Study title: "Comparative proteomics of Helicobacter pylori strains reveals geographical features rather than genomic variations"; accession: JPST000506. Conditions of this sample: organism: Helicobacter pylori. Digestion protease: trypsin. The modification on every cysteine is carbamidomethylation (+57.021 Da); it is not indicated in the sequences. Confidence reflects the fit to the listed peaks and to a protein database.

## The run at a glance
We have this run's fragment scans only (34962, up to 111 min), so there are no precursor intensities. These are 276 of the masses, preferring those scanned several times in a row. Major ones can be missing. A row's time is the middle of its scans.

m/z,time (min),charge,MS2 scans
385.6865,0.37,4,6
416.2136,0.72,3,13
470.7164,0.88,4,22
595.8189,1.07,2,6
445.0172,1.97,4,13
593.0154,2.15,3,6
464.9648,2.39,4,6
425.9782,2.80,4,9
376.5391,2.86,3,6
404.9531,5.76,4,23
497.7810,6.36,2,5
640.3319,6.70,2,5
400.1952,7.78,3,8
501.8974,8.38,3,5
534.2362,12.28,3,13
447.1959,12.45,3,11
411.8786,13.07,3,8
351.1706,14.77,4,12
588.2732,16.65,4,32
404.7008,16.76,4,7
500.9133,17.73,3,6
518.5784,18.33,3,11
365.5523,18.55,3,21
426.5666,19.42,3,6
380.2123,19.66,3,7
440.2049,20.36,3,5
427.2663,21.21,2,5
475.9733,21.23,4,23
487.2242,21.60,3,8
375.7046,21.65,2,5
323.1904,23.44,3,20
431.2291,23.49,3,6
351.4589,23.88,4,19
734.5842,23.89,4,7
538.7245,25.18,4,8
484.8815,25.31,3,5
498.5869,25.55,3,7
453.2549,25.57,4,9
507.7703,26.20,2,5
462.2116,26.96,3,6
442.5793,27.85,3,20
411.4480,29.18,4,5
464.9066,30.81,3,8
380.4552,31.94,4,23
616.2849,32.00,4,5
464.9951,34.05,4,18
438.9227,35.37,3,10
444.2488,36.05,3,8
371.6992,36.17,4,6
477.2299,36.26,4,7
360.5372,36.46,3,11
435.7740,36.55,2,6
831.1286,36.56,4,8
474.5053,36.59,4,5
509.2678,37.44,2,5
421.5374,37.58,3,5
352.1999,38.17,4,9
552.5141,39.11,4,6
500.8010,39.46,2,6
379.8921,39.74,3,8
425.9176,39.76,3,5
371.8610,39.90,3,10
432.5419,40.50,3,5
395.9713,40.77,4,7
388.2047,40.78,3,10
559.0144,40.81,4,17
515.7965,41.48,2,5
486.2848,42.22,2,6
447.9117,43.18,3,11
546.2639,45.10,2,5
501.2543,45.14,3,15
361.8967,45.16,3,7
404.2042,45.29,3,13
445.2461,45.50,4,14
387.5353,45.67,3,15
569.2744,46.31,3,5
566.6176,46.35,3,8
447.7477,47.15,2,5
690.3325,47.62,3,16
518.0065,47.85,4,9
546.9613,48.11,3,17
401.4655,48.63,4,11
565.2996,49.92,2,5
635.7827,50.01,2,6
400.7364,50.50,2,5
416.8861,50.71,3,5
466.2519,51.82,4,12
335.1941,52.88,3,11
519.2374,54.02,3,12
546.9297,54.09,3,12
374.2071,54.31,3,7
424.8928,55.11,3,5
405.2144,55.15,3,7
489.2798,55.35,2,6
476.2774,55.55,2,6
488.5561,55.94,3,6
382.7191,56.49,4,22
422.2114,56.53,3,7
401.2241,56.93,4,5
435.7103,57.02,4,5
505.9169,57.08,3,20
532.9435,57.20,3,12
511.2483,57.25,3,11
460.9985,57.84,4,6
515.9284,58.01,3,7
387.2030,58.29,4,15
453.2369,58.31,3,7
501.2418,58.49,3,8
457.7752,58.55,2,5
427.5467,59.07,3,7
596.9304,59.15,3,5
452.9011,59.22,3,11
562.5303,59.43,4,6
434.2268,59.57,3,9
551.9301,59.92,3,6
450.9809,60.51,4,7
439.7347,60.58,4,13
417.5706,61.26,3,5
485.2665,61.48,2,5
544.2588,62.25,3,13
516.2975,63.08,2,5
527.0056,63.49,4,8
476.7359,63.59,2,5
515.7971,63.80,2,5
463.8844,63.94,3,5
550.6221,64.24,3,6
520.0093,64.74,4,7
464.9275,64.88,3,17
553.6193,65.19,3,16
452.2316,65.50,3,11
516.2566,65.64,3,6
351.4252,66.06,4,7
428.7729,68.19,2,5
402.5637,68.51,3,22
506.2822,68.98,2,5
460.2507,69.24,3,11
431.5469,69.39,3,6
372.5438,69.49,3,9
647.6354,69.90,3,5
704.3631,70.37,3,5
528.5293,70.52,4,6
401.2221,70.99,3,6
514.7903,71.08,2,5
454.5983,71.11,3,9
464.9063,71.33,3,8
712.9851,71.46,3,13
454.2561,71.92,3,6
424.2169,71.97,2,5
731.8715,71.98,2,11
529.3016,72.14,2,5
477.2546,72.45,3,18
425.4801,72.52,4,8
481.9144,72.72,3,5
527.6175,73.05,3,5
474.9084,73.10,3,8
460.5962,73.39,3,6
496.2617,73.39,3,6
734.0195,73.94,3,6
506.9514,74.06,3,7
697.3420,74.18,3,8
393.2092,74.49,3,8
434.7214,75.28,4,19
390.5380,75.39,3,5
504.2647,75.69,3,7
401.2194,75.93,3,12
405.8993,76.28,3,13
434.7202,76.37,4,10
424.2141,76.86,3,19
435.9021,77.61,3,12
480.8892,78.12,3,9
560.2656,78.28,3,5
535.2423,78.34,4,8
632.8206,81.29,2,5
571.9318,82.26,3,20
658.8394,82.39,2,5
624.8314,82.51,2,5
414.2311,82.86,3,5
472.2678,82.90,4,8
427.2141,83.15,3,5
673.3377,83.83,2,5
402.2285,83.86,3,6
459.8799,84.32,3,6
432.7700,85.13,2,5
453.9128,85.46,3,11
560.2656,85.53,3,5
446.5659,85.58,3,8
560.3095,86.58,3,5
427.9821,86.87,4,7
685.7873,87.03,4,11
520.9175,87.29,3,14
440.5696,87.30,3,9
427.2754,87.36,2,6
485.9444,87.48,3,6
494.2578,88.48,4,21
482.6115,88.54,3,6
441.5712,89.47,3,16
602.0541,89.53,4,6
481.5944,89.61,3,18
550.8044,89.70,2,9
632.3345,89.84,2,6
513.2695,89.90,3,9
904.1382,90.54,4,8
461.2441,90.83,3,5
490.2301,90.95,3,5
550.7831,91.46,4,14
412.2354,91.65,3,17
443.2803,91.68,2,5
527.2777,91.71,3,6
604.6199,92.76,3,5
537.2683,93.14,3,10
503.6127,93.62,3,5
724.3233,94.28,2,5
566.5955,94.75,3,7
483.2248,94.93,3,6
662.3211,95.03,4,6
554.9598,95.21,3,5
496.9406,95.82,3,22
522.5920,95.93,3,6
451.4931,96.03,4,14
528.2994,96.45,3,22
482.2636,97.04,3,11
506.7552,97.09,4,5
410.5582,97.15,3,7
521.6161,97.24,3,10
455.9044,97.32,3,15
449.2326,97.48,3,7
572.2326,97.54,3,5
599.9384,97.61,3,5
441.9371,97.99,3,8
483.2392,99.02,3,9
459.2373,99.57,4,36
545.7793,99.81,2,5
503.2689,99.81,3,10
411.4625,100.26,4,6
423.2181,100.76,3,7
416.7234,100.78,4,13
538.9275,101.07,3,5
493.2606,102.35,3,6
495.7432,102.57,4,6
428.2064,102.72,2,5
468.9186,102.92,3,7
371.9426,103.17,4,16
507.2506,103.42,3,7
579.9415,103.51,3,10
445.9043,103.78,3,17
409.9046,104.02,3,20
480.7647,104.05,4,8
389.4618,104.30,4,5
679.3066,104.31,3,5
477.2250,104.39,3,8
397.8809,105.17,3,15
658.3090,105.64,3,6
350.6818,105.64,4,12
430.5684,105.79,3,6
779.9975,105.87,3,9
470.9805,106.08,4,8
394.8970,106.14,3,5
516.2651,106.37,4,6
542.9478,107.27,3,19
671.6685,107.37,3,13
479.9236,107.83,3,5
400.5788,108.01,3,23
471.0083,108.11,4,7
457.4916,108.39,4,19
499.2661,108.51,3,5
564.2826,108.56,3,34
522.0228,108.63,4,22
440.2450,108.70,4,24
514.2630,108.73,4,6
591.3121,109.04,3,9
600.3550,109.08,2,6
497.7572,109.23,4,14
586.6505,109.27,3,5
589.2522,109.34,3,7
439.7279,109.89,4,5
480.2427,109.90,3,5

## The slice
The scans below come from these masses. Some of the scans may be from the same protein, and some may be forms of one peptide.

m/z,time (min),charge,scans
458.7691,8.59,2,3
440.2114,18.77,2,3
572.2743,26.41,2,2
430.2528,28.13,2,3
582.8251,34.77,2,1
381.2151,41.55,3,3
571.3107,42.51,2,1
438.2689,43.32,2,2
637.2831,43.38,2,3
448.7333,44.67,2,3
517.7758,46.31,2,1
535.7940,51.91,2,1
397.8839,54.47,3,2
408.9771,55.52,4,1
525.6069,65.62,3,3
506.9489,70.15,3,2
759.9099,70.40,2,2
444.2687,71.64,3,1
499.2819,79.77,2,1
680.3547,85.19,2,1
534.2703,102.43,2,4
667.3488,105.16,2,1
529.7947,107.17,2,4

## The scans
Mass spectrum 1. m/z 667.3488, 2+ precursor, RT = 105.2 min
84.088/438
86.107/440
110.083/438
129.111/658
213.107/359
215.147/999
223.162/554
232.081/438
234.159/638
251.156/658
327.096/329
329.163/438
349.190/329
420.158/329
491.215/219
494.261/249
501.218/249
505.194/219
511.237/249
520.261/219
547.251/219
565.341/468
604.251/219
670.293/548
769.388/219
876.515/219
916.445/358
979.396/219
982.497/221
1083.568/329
Putative IDs: {"HLTSACVFLASK": 0.90}
From: TIGR00366 family protein (RGC63_03770, A0AAW9KNK0)
Ions assigned: 565.341 y5 | 982.497 y9 | 1083.568 y10 | 251.156 b2 | 670.293 b6 | 769.388 b7 | 916.445 b8 | 223.162 a2

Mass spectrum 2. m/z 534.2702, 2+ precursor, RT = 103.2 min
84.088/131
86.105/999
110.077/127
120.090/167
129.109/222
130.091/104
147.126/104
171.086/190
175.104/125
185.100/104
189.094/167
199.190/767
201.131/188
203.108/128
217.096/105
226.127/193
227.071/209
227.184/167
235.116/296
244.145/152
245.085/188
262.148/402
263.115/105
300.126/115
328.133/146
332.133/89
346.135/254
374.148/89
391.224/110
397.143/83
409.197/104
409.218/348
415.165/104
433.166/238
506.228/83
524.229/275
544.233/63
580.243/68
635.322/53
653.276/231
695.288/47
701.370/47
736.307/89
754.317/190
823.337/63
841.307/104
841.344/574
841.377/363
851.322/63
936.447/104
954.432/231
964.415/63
Putative IDs: {"LLSTEDFDK": 0.99}
From: a variant or close relative of Fumarate hydratase class II (fumC, Q9ZJQ9)
Ions assigned: 524.229 y4 | 653.276 y5 | 754.317 y6 | 841.344 y7 | 954.432 y8 | 736.307 y6-H2O | 823.337 y7-H2O

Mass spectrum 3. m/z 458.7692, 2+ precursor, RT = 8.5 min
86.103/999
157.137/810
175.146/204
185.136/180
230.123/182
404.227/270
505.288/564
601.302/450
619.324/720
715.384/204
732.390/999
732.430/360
Putative IDs: {"AILNTTQR": 0.90}
From: Leucine--tRNA ligase (leuS, P56457)
Ions assigned: 404.227 y3 | 619.324 y5 | 732.390 y6 | 601.302 y5-H2O | 715.384 y6-NH3

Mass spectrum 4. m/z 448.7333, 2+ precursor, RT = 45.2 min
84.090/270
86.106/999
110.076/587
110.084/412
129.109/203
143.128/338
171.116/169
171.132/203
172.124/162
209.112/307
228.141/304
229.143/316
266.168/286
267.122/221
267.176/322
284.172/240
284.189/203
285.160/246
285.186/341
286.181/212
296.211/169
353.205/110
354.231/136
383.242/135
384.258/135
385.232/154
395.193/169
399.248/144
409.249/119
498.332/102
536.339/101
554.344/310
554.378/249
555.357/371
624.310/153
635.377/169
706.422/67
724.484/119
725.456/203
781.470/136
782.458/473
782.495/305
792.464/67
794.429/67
Putative IDs: not identified

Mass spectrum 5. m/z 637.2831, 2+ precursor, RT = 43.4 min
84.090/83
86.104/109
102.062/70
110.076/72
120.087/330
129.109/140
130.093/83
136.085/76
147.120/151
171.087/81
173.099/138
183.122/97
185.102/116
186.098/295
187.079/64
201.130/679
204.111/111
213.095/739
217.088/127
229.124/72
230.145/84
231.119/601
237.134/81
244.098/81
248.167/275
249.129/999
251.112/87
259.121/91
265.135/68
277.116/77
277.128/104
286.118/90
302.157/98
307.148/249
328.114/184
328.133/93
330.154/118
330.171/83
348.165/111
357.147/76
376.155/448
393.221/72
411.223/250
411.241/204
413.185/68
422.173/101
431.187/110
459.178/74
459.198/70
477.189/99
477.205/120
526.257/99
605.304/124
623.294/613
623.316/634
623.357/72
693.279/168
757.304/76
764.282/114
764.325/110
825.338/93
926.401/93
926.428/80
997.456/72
Putative IDs: {"EFATSDPDYTK": 0.90}
From: Leucine--tRNA ligase (leuS, P56457)
Ions assigned: 411.223 y3 | 526.257 y4 | 623.294 y5 | 413.185 y7++ | 926.401 y8 | 997.456 y9 | 277.116 b2 | 393.221 y3-H2O | 605.304 y5-H2O | 431.187 b4-H2O

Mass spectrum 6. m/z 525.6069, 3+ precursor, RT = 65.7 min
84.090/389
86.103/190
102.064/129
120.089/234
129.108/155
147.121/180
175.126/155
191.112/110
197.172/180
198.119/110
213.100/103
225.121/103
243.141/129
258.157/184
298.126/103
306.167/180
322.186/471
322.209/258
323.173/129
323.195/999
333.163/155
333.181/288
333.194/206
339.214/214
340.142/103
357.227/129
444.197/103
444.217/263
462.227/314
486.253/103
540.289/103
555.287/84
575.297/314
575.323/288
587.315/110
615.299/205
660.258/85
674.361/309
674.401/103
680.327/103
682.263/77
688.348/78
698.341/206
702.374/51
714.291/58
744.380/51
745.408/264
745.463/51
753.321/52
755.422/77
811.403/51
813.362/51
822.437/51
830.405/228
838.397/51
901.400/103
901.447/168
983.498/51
Putative IDs: {"KIDEETNAVLEGEK": 0.99}
From: Dual-specificity RNA methyltransferase RlmN (rlmN, Q9ZJI4)
Ions assigned: 333.181 y3 | 462.227 y4 | 575.297 y5 | 674.361 y6 | 745.408 y7 | 486.253 b4 | 615.299 b5 | 830.405 b7 | 444.217 y4-H2O | 698.341 b6-H2O | 813.362 b7-NH3

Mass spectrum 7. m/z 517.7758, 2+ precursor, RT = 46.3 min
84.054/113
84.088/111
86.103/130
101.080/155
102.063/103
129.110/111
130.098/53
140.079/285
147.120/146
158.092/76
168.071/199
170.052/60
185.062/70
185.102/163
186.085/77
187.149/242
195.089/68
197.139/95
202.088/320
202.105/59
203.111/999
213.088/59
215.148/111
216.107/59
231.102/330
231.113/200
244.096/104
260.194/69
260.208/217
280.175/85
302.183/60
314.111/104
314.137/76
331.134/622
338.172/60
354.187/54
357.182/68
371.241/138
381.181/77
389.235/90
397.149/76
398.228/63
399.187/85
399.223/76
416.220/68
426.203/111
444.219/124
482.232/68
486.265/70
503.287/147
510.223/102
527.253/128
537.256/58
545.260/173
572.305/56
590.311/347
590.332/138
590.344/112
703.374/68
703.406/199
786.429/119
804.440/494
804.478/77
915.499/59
Putative IDs: {"TETLSNELK": 0.99}
From: a variant or close relative of DnaJ domain-containing protein (HG562_02360, A0AAE7P6F6)
Ions assigned: 260.194 y2 | 389.235 y3 | 503.287 y4 | 590.311 y5 | 703.406 y6 | 804.440 y7 | 231.102 b2 | 486.265 y4-NH3 | 572.305 y5-H2O | 786.429 y7-H2O | 213.088 b2-H2O | 314.137 b3-H2O

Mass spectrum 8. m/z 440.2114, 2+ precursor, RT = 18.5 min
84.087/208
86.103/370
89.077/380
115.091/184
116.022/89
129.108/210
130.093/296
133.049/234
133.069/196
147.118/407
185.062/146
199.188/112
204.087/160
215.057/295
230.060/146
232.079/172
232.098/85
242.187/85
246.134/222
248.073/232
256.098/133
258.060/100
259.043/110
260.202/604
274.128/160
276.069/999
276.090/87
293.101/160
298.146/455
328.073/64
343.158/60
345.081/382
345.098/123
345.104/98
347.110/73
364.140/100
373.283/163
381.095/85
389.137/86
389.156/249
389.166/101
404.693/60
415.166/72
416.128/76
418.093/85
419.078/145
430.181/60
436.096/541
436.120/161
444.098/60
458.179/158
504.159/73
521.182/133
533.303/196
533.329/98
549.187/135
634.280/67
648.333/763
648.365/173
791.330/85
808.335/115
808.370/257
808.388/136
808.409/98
Putative IDs: {"ACDCILK": 0.98}
From: Fumarate hydratase class II (fumC, Q9ZJQ9)
Ions assigned: 260.202 y2 | 373.283 y3 | 533.303 y4 | 648.333 y5 | 808.370 y6 | 404.693 y6++ | 232.079 b2 | 242.187 y2-H2O | 791.330 y6-NH3

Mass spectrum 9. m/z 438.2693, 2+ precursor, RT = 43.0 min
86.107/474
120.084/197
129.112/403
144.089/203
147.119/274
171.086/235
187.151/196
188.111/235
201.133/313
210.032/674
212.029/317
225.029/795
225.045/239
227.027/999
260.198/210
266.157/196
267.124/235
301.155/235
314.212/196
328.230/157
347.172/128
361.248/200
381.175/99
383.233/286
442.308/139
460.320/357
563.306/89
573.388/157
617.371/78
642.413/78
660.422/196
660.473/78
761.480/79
Putative IDs: {"NTSIVTIK": 0.99}
From: C4-type zinc ribbon domain-containing protein (CV728_02485, A0A518YEG3)
Ions assigned: 260.198 y2 | 361.248 y3 | 460.320 y4 | 573.388 y5 | 660.422 y6 | 761.480 y7 | 442.308 y4-H2O | 642.413 y6-H2O

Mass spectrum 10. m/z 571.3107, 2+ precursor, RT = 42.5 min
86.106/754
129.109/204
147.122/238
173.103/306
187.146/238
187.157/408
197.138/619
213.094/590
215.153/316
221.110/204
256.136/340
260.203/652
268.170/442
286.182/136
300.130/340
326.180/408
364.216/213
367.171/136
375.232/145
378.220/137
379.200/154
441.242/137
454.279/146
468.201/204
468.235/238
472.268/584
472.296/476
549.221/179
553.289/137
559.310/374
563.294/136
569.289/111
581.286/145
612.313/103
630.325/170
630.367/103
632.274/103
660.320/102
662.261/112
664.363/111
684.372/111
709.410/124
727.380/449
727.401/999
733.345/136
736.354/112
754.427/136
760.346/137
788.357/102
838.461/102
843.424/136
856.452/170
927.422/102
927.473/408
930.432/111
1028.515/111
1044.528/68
Putative IDs: {"ITAEPASPDLK": 0.99}
From: a variant or close relative of Methyl-accepting chemotaxis protein (F7209_00880, A0ABD6HHP7)
Ions assigned: 472.268 y4 | 559.310 y5 | 727.401 y7 | 856.452 y8 | 927.473 y9 | 1028.515 y10 | 268.170 b3-H2O | 187.146 a2

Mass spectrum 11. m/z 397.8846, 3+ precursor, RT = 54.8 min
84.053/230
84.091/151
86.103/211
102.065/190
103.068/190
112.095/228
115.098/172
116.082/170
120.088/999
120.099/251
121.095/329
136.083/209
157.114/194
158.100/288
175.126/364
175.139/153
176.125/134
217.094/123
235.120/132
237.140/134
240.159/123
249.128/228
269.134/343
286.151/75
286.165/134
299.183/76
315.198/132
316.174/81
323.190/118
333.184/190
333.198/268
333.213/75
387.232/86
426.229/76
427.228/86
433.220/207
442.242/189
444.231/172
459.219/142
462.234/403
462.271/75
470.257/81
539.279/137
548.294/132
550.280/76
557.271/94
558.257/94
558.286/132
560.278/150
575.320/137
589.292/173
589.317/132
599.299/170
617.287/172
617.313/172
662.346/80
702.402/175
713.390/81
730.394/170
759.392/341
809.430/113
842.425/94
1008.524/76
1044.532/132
Putative IDs: {"FERPSLESAR": 0.99}
From: Dual-specificity RNA methyltransferase RlmN (rlmN, Q9ZJI4)
Ions assigned: 333.184 y3 | 462.234 y4 | 575.320 y5 | 662.346 y6 | 759.392 y7 | 1044.532 y9 | 433.220 b3 | 617.313 b5 | 730.394 b6 | 558.286 y5-NH3 | 599.299 b5-H2O | 249.128 a2

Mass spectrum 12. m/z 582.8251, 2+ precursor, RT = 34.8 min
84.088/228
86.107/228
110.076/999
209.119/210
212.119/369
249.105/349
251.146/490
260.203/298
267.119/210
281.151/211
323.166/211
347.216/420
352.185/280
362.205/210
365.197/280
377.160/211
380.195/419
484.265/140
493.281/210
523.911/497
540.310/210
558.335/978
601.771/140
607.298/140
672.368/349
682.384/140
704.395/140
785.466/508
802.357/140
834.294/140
Putative IDs: {"LEHLNPGGSIK": 0.90}
From: Cysteine synthase (CV728_07065, A0A518YGQ5)
Ions assigned: 260.203 y2 | 558.335 y6 | 672.368 y7 | 785.466 y8 | 380.195 b3 | 493.281 b4 | 540.310 y6-H2O | 365.197 int. HLN

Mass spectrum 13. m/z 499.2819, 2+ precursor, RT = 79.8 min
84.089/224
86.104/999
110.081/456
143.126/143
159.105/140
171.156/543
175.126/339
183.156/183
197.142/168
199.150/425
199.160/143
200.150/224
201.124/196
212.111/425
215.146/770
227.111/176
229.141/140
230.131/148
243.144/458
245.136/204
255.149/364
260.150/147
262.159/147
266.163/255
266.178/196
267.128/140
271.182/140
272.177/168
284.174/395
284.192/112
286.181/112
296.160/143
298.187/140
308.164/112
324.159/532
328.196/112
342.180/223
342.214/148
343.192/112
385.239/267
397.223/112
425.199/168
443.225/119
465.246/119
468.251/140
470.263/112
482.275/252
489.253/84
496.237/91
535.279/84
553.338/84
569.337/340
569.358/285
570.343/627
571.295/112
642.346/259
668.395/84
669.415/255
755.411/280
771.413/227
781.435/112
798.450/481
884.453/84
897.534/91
Putative IDs: {"IEIATWHK": 0.90}
From: DnaJ domain-containing protein (HG562_02360, A0AAE7P6F6)
Ions assigned: 284.174 y2 | 571.295 y4 | 642.346 y5 | 755.411 y6 | 884.453 y7

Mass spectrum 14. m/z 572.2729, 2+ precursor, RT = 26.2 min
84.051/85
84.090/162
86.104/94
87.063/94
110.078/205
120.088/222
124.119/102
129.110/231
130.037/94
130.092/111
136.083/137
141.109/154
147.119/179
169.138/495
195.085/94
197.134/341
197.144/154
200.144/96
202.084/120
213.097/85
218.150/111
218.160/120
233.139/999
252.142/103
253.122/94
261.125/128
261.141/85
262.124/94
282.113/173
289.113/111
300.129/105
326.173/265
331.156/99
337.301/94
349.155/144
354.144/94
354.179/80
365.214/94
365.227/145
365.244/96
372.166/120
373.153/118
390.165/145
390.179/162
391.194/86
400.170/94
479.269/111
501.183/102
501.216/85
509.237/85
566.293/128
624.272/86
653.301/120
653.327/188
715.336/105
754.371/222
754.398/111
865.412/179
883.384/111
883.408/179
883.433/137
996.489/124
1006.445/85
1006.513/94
Putative IDs: {"M[+15.9949]LETSSNFAK": 0.99}
From: Methyl-accepting chemotaxis protein (F7209_00880, A0ABD6HHP7)
Ions assigned: 218.150 y2 | 365.214 y3 | 479.269 y4 | 566.293 y5 | 653.327 y6 | 754.371 y7 | 883.408 y8 | 996.489 y9 | 261.125 b2 | 390.165 b3 | 865.412 y8-H2O | 372.166 b3-H2O

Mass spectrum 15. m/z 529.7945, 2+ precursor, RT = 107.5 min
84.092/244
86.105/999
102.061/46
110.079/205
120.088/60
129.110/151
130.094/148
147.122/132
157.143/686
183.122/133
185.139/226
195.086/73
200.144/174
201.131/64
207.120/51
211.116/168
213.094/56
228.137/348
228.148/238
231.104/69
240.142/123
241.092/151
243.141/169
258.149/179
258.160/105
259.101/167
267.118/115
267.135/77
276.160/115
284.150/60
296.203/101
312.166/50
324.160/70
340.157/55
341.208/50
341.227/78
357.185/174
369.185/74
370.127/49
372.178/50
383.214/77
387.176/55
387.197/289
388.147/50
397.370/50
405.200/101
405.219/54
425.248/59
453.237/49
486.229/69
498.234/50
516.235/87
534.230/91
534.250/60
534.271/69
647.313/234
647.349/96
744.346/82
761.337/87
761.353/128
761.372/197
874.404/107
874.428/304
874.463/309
Putative IDs: {"AILNLEEEK": 0.99}
From: C4-type zinc ribbon domain-containing protein (CV728_02485, A0A518YEG3)
Ions assigned: 276.160 y2 | 405.200 y3 | 534.250 y4 | 647.313 y5 | 324.160 y5++ | 761.372 y6 | 874.463 y7 | 258.149 y2-H2O | 387.197 y3-H2O | 516.235 y4-H2O | 744.346 y6-NH3 | 372.178 y6-H2O++

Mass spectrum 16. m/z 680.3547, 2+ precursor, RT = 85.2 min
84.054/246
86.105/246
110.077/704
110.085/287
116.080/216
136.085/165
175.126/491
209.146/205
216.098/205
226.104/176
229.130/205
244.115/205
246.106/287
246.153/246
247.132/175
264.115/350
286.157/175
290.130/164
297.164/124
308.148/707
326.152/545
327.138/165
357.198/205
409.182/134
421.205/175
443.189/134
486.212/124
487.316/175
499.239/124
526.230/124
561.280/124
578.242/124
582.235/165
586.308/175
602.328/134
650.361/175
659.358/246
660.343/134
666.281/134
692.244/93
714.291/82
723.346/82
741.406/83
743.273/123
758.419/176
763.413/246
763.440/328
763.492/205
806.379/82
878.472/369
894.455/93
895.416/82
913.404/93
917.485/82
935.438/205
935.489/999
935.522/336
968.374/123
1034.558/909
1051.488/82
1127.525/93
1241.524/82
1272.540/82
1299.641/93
Putative IDs: {"TSHVGDLYLQAR": 0.99}
From: DnaJ domain-containing protein (HG562_02360, A0AAE7P6F6)
Ions assigned: 246.153 y2 | 650.361 y5 | 763.440 y6 | 878.472 y7 | 935.489 y8 | 1034.558 y9 | 586.308 y10++ | 326.152 b3 | 229.130 y2-NH3 | 917.485 y8-H2O | 290.130 b6-H2O++ | 409.182 int. HVGD

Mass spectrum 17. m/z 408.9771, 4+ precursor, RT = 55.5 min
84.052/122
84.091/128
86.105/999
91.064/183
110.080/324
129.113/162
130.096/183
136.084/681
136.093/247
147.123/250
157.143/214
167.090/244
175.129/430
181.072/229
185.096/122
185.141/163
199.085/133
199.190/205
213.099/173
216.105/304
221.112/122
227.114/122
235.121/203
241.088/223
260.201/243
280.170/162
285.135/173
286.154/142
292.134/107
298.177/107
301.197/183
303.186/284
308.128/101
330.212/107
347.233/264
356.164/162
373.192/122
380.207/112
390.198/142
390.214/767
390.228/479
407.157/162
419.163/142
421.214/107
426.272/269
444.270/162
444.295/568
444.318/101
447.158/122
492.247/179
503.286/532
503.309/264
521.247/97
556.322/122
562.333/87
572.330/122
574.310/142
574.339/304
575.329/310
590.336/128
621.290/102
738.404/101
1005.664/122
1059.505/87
Putative IDs: unknown

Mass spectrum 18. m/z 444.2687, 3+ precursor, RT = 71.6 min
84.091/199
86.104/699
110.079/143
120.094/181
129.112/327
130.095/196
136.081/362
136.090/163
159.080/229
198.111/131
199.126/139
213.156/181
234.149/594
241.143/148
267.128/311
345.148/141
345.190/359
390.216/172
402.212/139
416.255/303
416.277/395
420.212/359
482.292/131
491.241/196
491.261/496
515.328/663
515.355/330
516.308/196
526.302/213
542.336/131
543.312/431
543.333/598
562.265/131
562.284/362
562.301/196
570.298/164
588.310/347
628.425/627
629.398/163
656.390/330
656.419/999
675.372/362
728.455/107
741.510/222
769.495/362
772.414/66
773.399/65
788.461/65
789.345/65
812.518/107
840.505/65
Putative IDs: {"RTSVVLLAAGESK": 0.99}
From: a variant or close relative of Bifunctional enzyme IspD/IspF (ispDF, A0AAE7PEU7)
Ions assigned: 234.149 y2 | 420.212 y4 | 491.241 y5 | 562.284 y6 | 675.372 y7 | 788.461 y8 | 345.190 b3 | 543.333 b5 | 656.419 b6 | 769.495 b7 | 526.302 b5-NH3 | 129.112 a1

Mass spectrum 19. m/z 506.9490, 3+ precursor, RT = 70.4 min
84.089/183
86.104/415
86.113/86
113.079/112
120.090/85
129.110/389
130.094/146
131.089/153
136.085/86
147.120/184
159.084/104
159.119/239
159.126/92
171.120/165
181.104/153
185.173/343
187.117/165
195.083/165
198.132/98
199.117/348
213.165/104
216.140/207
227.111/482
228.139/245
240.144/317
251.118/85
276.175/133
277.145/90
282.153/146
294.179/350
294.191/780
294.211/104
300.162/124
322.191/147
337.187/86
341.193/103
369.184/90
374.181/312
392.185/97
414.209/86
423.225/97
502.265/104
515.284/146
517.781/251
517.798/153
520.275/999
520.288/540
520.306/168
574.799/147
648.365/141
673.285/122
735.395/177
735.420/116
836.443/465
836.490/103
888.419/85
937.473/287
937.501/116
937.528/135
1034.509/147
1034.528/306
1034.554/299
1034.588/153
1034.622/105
Putative IDs: {"ASVINPTTSKPEFK": 0.99}
From: a variant or close relative of Leucine--tRNA ligase (leuS, P56457)
Ions assigned: 294.179 y2 | 423.225 y3 | 520.275 y4 | 648.365 y5 | 735.395 y6 | 836.443 y7 | 937.501 y8 | 1034.554 y9 | 517.781 y9++ | 574.799 y10++ | 502.265 y4-H2O | 515.284 int. PTTSK

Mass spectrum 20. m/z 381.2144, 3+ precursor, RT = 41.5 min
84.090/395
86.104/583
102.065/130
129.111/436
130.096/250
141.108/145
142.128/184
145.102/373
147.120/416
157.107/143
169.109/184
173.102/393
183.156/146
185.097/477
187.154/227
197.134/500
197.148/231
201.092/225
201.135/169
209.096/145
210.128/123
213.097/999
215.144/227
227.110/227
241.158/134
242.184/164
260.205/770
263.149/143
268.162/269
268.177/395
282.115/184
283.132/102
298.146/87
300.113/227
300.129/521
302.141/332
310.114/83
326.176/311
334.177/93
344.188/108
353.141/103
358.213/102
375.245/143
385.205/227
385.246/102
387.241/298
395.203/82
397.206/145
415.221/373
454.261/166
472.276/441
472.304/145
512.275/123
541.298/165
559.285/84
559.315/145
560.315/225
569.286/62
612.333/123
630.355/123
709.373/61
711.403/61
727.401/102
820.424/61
Same neutral mass as scan 10, at another charge. Shared peaks include that scan's y4, y5 and y7.
Putative IDs: {"ITAEPASPDLK": 0.90}
From: a variant or close relative of Methyl-accepting chemotaxis protein (F7209_00880, A0ABD6HHP7)
Ions assigned: 472.276 y4 | 559.315 y5 | 630.355 y6 | 727.401 y7 | 215.144 b2 | 415.221 b4 | 512.275 b5 | 454.261 y4-H2O | 541.298 y5-H2O | 612.333 y6-H2O | 268.162 b3-H2O | 397.206 b4-H2O

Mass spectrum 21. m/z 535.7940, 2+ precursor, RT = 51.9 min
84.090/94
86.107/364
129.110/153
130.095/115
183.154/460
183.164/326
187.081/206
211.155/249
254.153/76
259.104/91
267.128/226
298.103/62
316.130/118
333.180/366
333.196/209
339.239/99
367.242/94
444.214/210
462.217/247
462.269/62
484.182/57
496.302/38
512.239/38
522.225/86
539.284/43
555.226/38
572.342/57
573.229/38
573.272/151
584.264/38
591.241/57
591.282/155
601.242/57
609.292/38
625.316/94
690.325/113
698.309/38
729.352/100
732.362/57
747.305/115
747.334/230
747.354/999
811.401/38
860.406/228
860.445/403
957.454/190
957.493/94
Putative IDs: {"IPIGVEEGEK": 0.99}
From: DnaJ domain-containing protein (HG562_02360, A0AAE7P6F6)
Ions assigned: 333.180 y3 | 462.217 y4 | 690.325 y6 | 747.354 y7 | 860.445 y8 | 957.493 y9 | 444.214 y4-H2O | 729.352 y7-H2O

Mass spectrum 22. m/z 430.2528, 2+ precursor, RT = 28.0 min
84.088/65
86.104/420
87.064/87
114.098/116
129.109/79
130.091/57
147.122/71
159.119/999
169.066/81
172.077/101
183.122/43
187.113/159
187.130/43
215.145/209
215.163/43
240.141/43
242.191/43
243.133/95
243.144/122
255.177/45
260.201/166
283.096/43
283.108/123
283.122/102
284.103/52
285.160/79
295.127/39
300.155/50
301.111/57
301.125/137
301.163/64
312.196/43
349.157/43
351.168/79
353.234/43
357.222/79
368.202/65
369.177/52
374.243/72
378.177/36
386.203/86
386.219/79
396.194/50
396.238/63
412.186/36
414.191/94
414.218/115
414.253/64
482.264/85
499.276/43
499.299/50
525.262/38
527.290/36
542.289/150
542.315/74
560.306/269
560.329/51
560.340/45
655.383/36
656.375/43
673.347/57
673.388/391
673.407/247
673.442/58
Putative IDs: {"SVIEGNLK": 0.95}
From: Methyl-accepting chemotaxis protein (F7209_00880, A0ABD6HHP7)
Ions assigned: 260.201 y2 | 374.243 y3 | 560.306 y5 | 673.388 y6 | 542.289 y5-H2O | 655.383 y6-H2O

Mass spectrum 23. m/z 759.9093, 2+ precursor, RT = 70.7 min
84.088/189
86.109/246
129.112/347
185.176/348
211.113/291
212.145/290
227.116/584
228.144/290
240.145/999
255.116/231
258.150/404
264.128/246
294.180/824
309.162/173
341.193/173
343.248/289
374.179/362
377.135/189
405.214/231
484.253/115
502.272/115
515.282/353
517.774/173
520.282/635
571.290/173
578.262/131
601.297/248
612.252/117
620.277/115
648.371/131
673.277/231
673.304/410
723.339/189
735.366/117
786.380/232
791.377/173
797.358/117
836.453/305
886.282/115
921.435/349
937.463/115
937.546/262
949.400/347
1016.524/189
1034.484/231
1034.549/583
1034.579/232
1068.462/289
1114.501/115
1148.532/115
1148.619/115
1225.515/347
Same neutral mass as scan 19, in a different charge state and at about the same time. Recurring here: that scan's y2, y4, y5, y7, y9 and y9++.
Putative IDs: {"ASVINPTTSKPEFK": 0.85, "ANAINPTTSKPEFK selected as M+1": 0.05}
The evidence is split between these peptides.
From: a variant or close relative of Leucine--tRNA ligase (leuS, P56457)
Ions assigned (first sequence): 294.180 y2 | 520.282 y4 | 648.371 y5 | 836.453 y7 | 1034.549 y9 | 517.774 y9++ | 258.150 b3 | 405.214 y3-H2O | 502.272 y4-H2O | 1016.524 y9-H2O | 515.282 int. PTTSK

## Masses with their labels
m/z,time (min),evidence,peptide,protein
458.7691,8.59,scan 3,AILNTTQR,leuS
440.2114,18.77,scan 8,ACDCILK,fumC
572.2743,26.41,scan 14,M[+15.9949]LETSSNFAK,Methyl-accepting chemotaxis protein (A0ABD6HHP7)
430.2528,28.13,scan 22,SVIEGNLK,Methyl-accepting chemotaxis protein (A0ABD6HHP7)
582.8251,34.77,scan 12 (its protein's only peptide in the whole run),LEHLNPGGSIK,Cysteine synthase (A0A518YGQ5) (rests on one peptide)
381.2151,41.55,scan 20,ITAEPASPDLK,a variant or close relative of Methyl-accepting chemotaxis protein (A0ABD6HHP7)
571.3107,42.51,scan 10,ITAEPASPDLK,a variant or close relative of Methyl-accepting chemotaxis protein (A0ABD6HHP7)
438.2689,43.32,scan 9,NTSIVTIK,C4-type zinc ribbon domain-containing protein (A0A518YEG3)
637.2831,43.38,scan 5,EFATSDPDYTK,leuS
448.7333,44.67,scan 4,not assigned,-
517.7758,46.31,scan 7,TETLSNELK,a variant or close relative of DnaJ domain-containing protein (A0AAE7P6F6)
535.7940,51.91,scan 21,IPIGVEEGEK,DnaJ domain-containing protein (A0AAE7P6F6)
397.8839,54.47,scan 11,FERPSLESAR,rlmN
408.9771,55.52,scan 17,not assigned,-
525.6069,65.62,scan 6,KIDEETNAVLEGEK,rlmN
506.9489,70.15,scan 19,ASVINPTTSKPEFK,a variant or close relative of leuS
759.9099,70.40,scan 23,ASVINPTTSKPEFK,a variant or close relative of leuS
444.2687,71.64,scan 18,RTSVVLLAAGESK,a variant or close relative of ispDF
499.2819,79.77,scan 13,IEIATWHK,DnaJ domain-containing protein (A0AAE7P6F6)
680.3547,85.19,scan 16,TSHVGDLYLQAR,DnaJ domain-containing protein (A0AAE7P6F6)
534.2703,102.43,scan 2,LLSTEDFDK,a variant or close relative of fumC
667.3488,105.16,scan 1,HLTSACVFLASK,TIGR00366 family protein (A0AAW9KNK0)
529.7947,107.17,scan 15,AILNLEEEK,C4-type zinc ribbon domain-containing protein (A0A518YEG3)

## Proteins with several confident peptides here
- Scans 2 and 8: 2 peptides of Fumarate hydratase class II (fumC, Q9ZJQ9) or of its close relatives.
- Scans 3, 5, 19 and 23: 3 peptides of Leucine--tRNA ligase (leuS, P56457) or of its close relatives.
- Scans 6 and 11: 2 peptides of Dual-specificity RNA methyltransferase RlmN (rlmN, Q9ZJI4). These scans cover residues 99-112 and 309-318 of its 357 residues.
- Scans 7, 13, 16 and 21: 4 peptides of DnaJ domain-containing protein (HG562_02360, A0AAE7P6F6) or of its close relatives.
- Scans 9 and 15: 2 peptides of C4-type zinc ribbon domain-containing protein (CV728_02485, A0A518YEG3). These scans cover residues 45-53 and 188-195 of its 255 residues.
- Scans 10, 14, 20 and 22: 3 peptides of Methyl-accepting chemotaxis protein (F7209_00880, A0ABD6HHP7) or of its close relatives.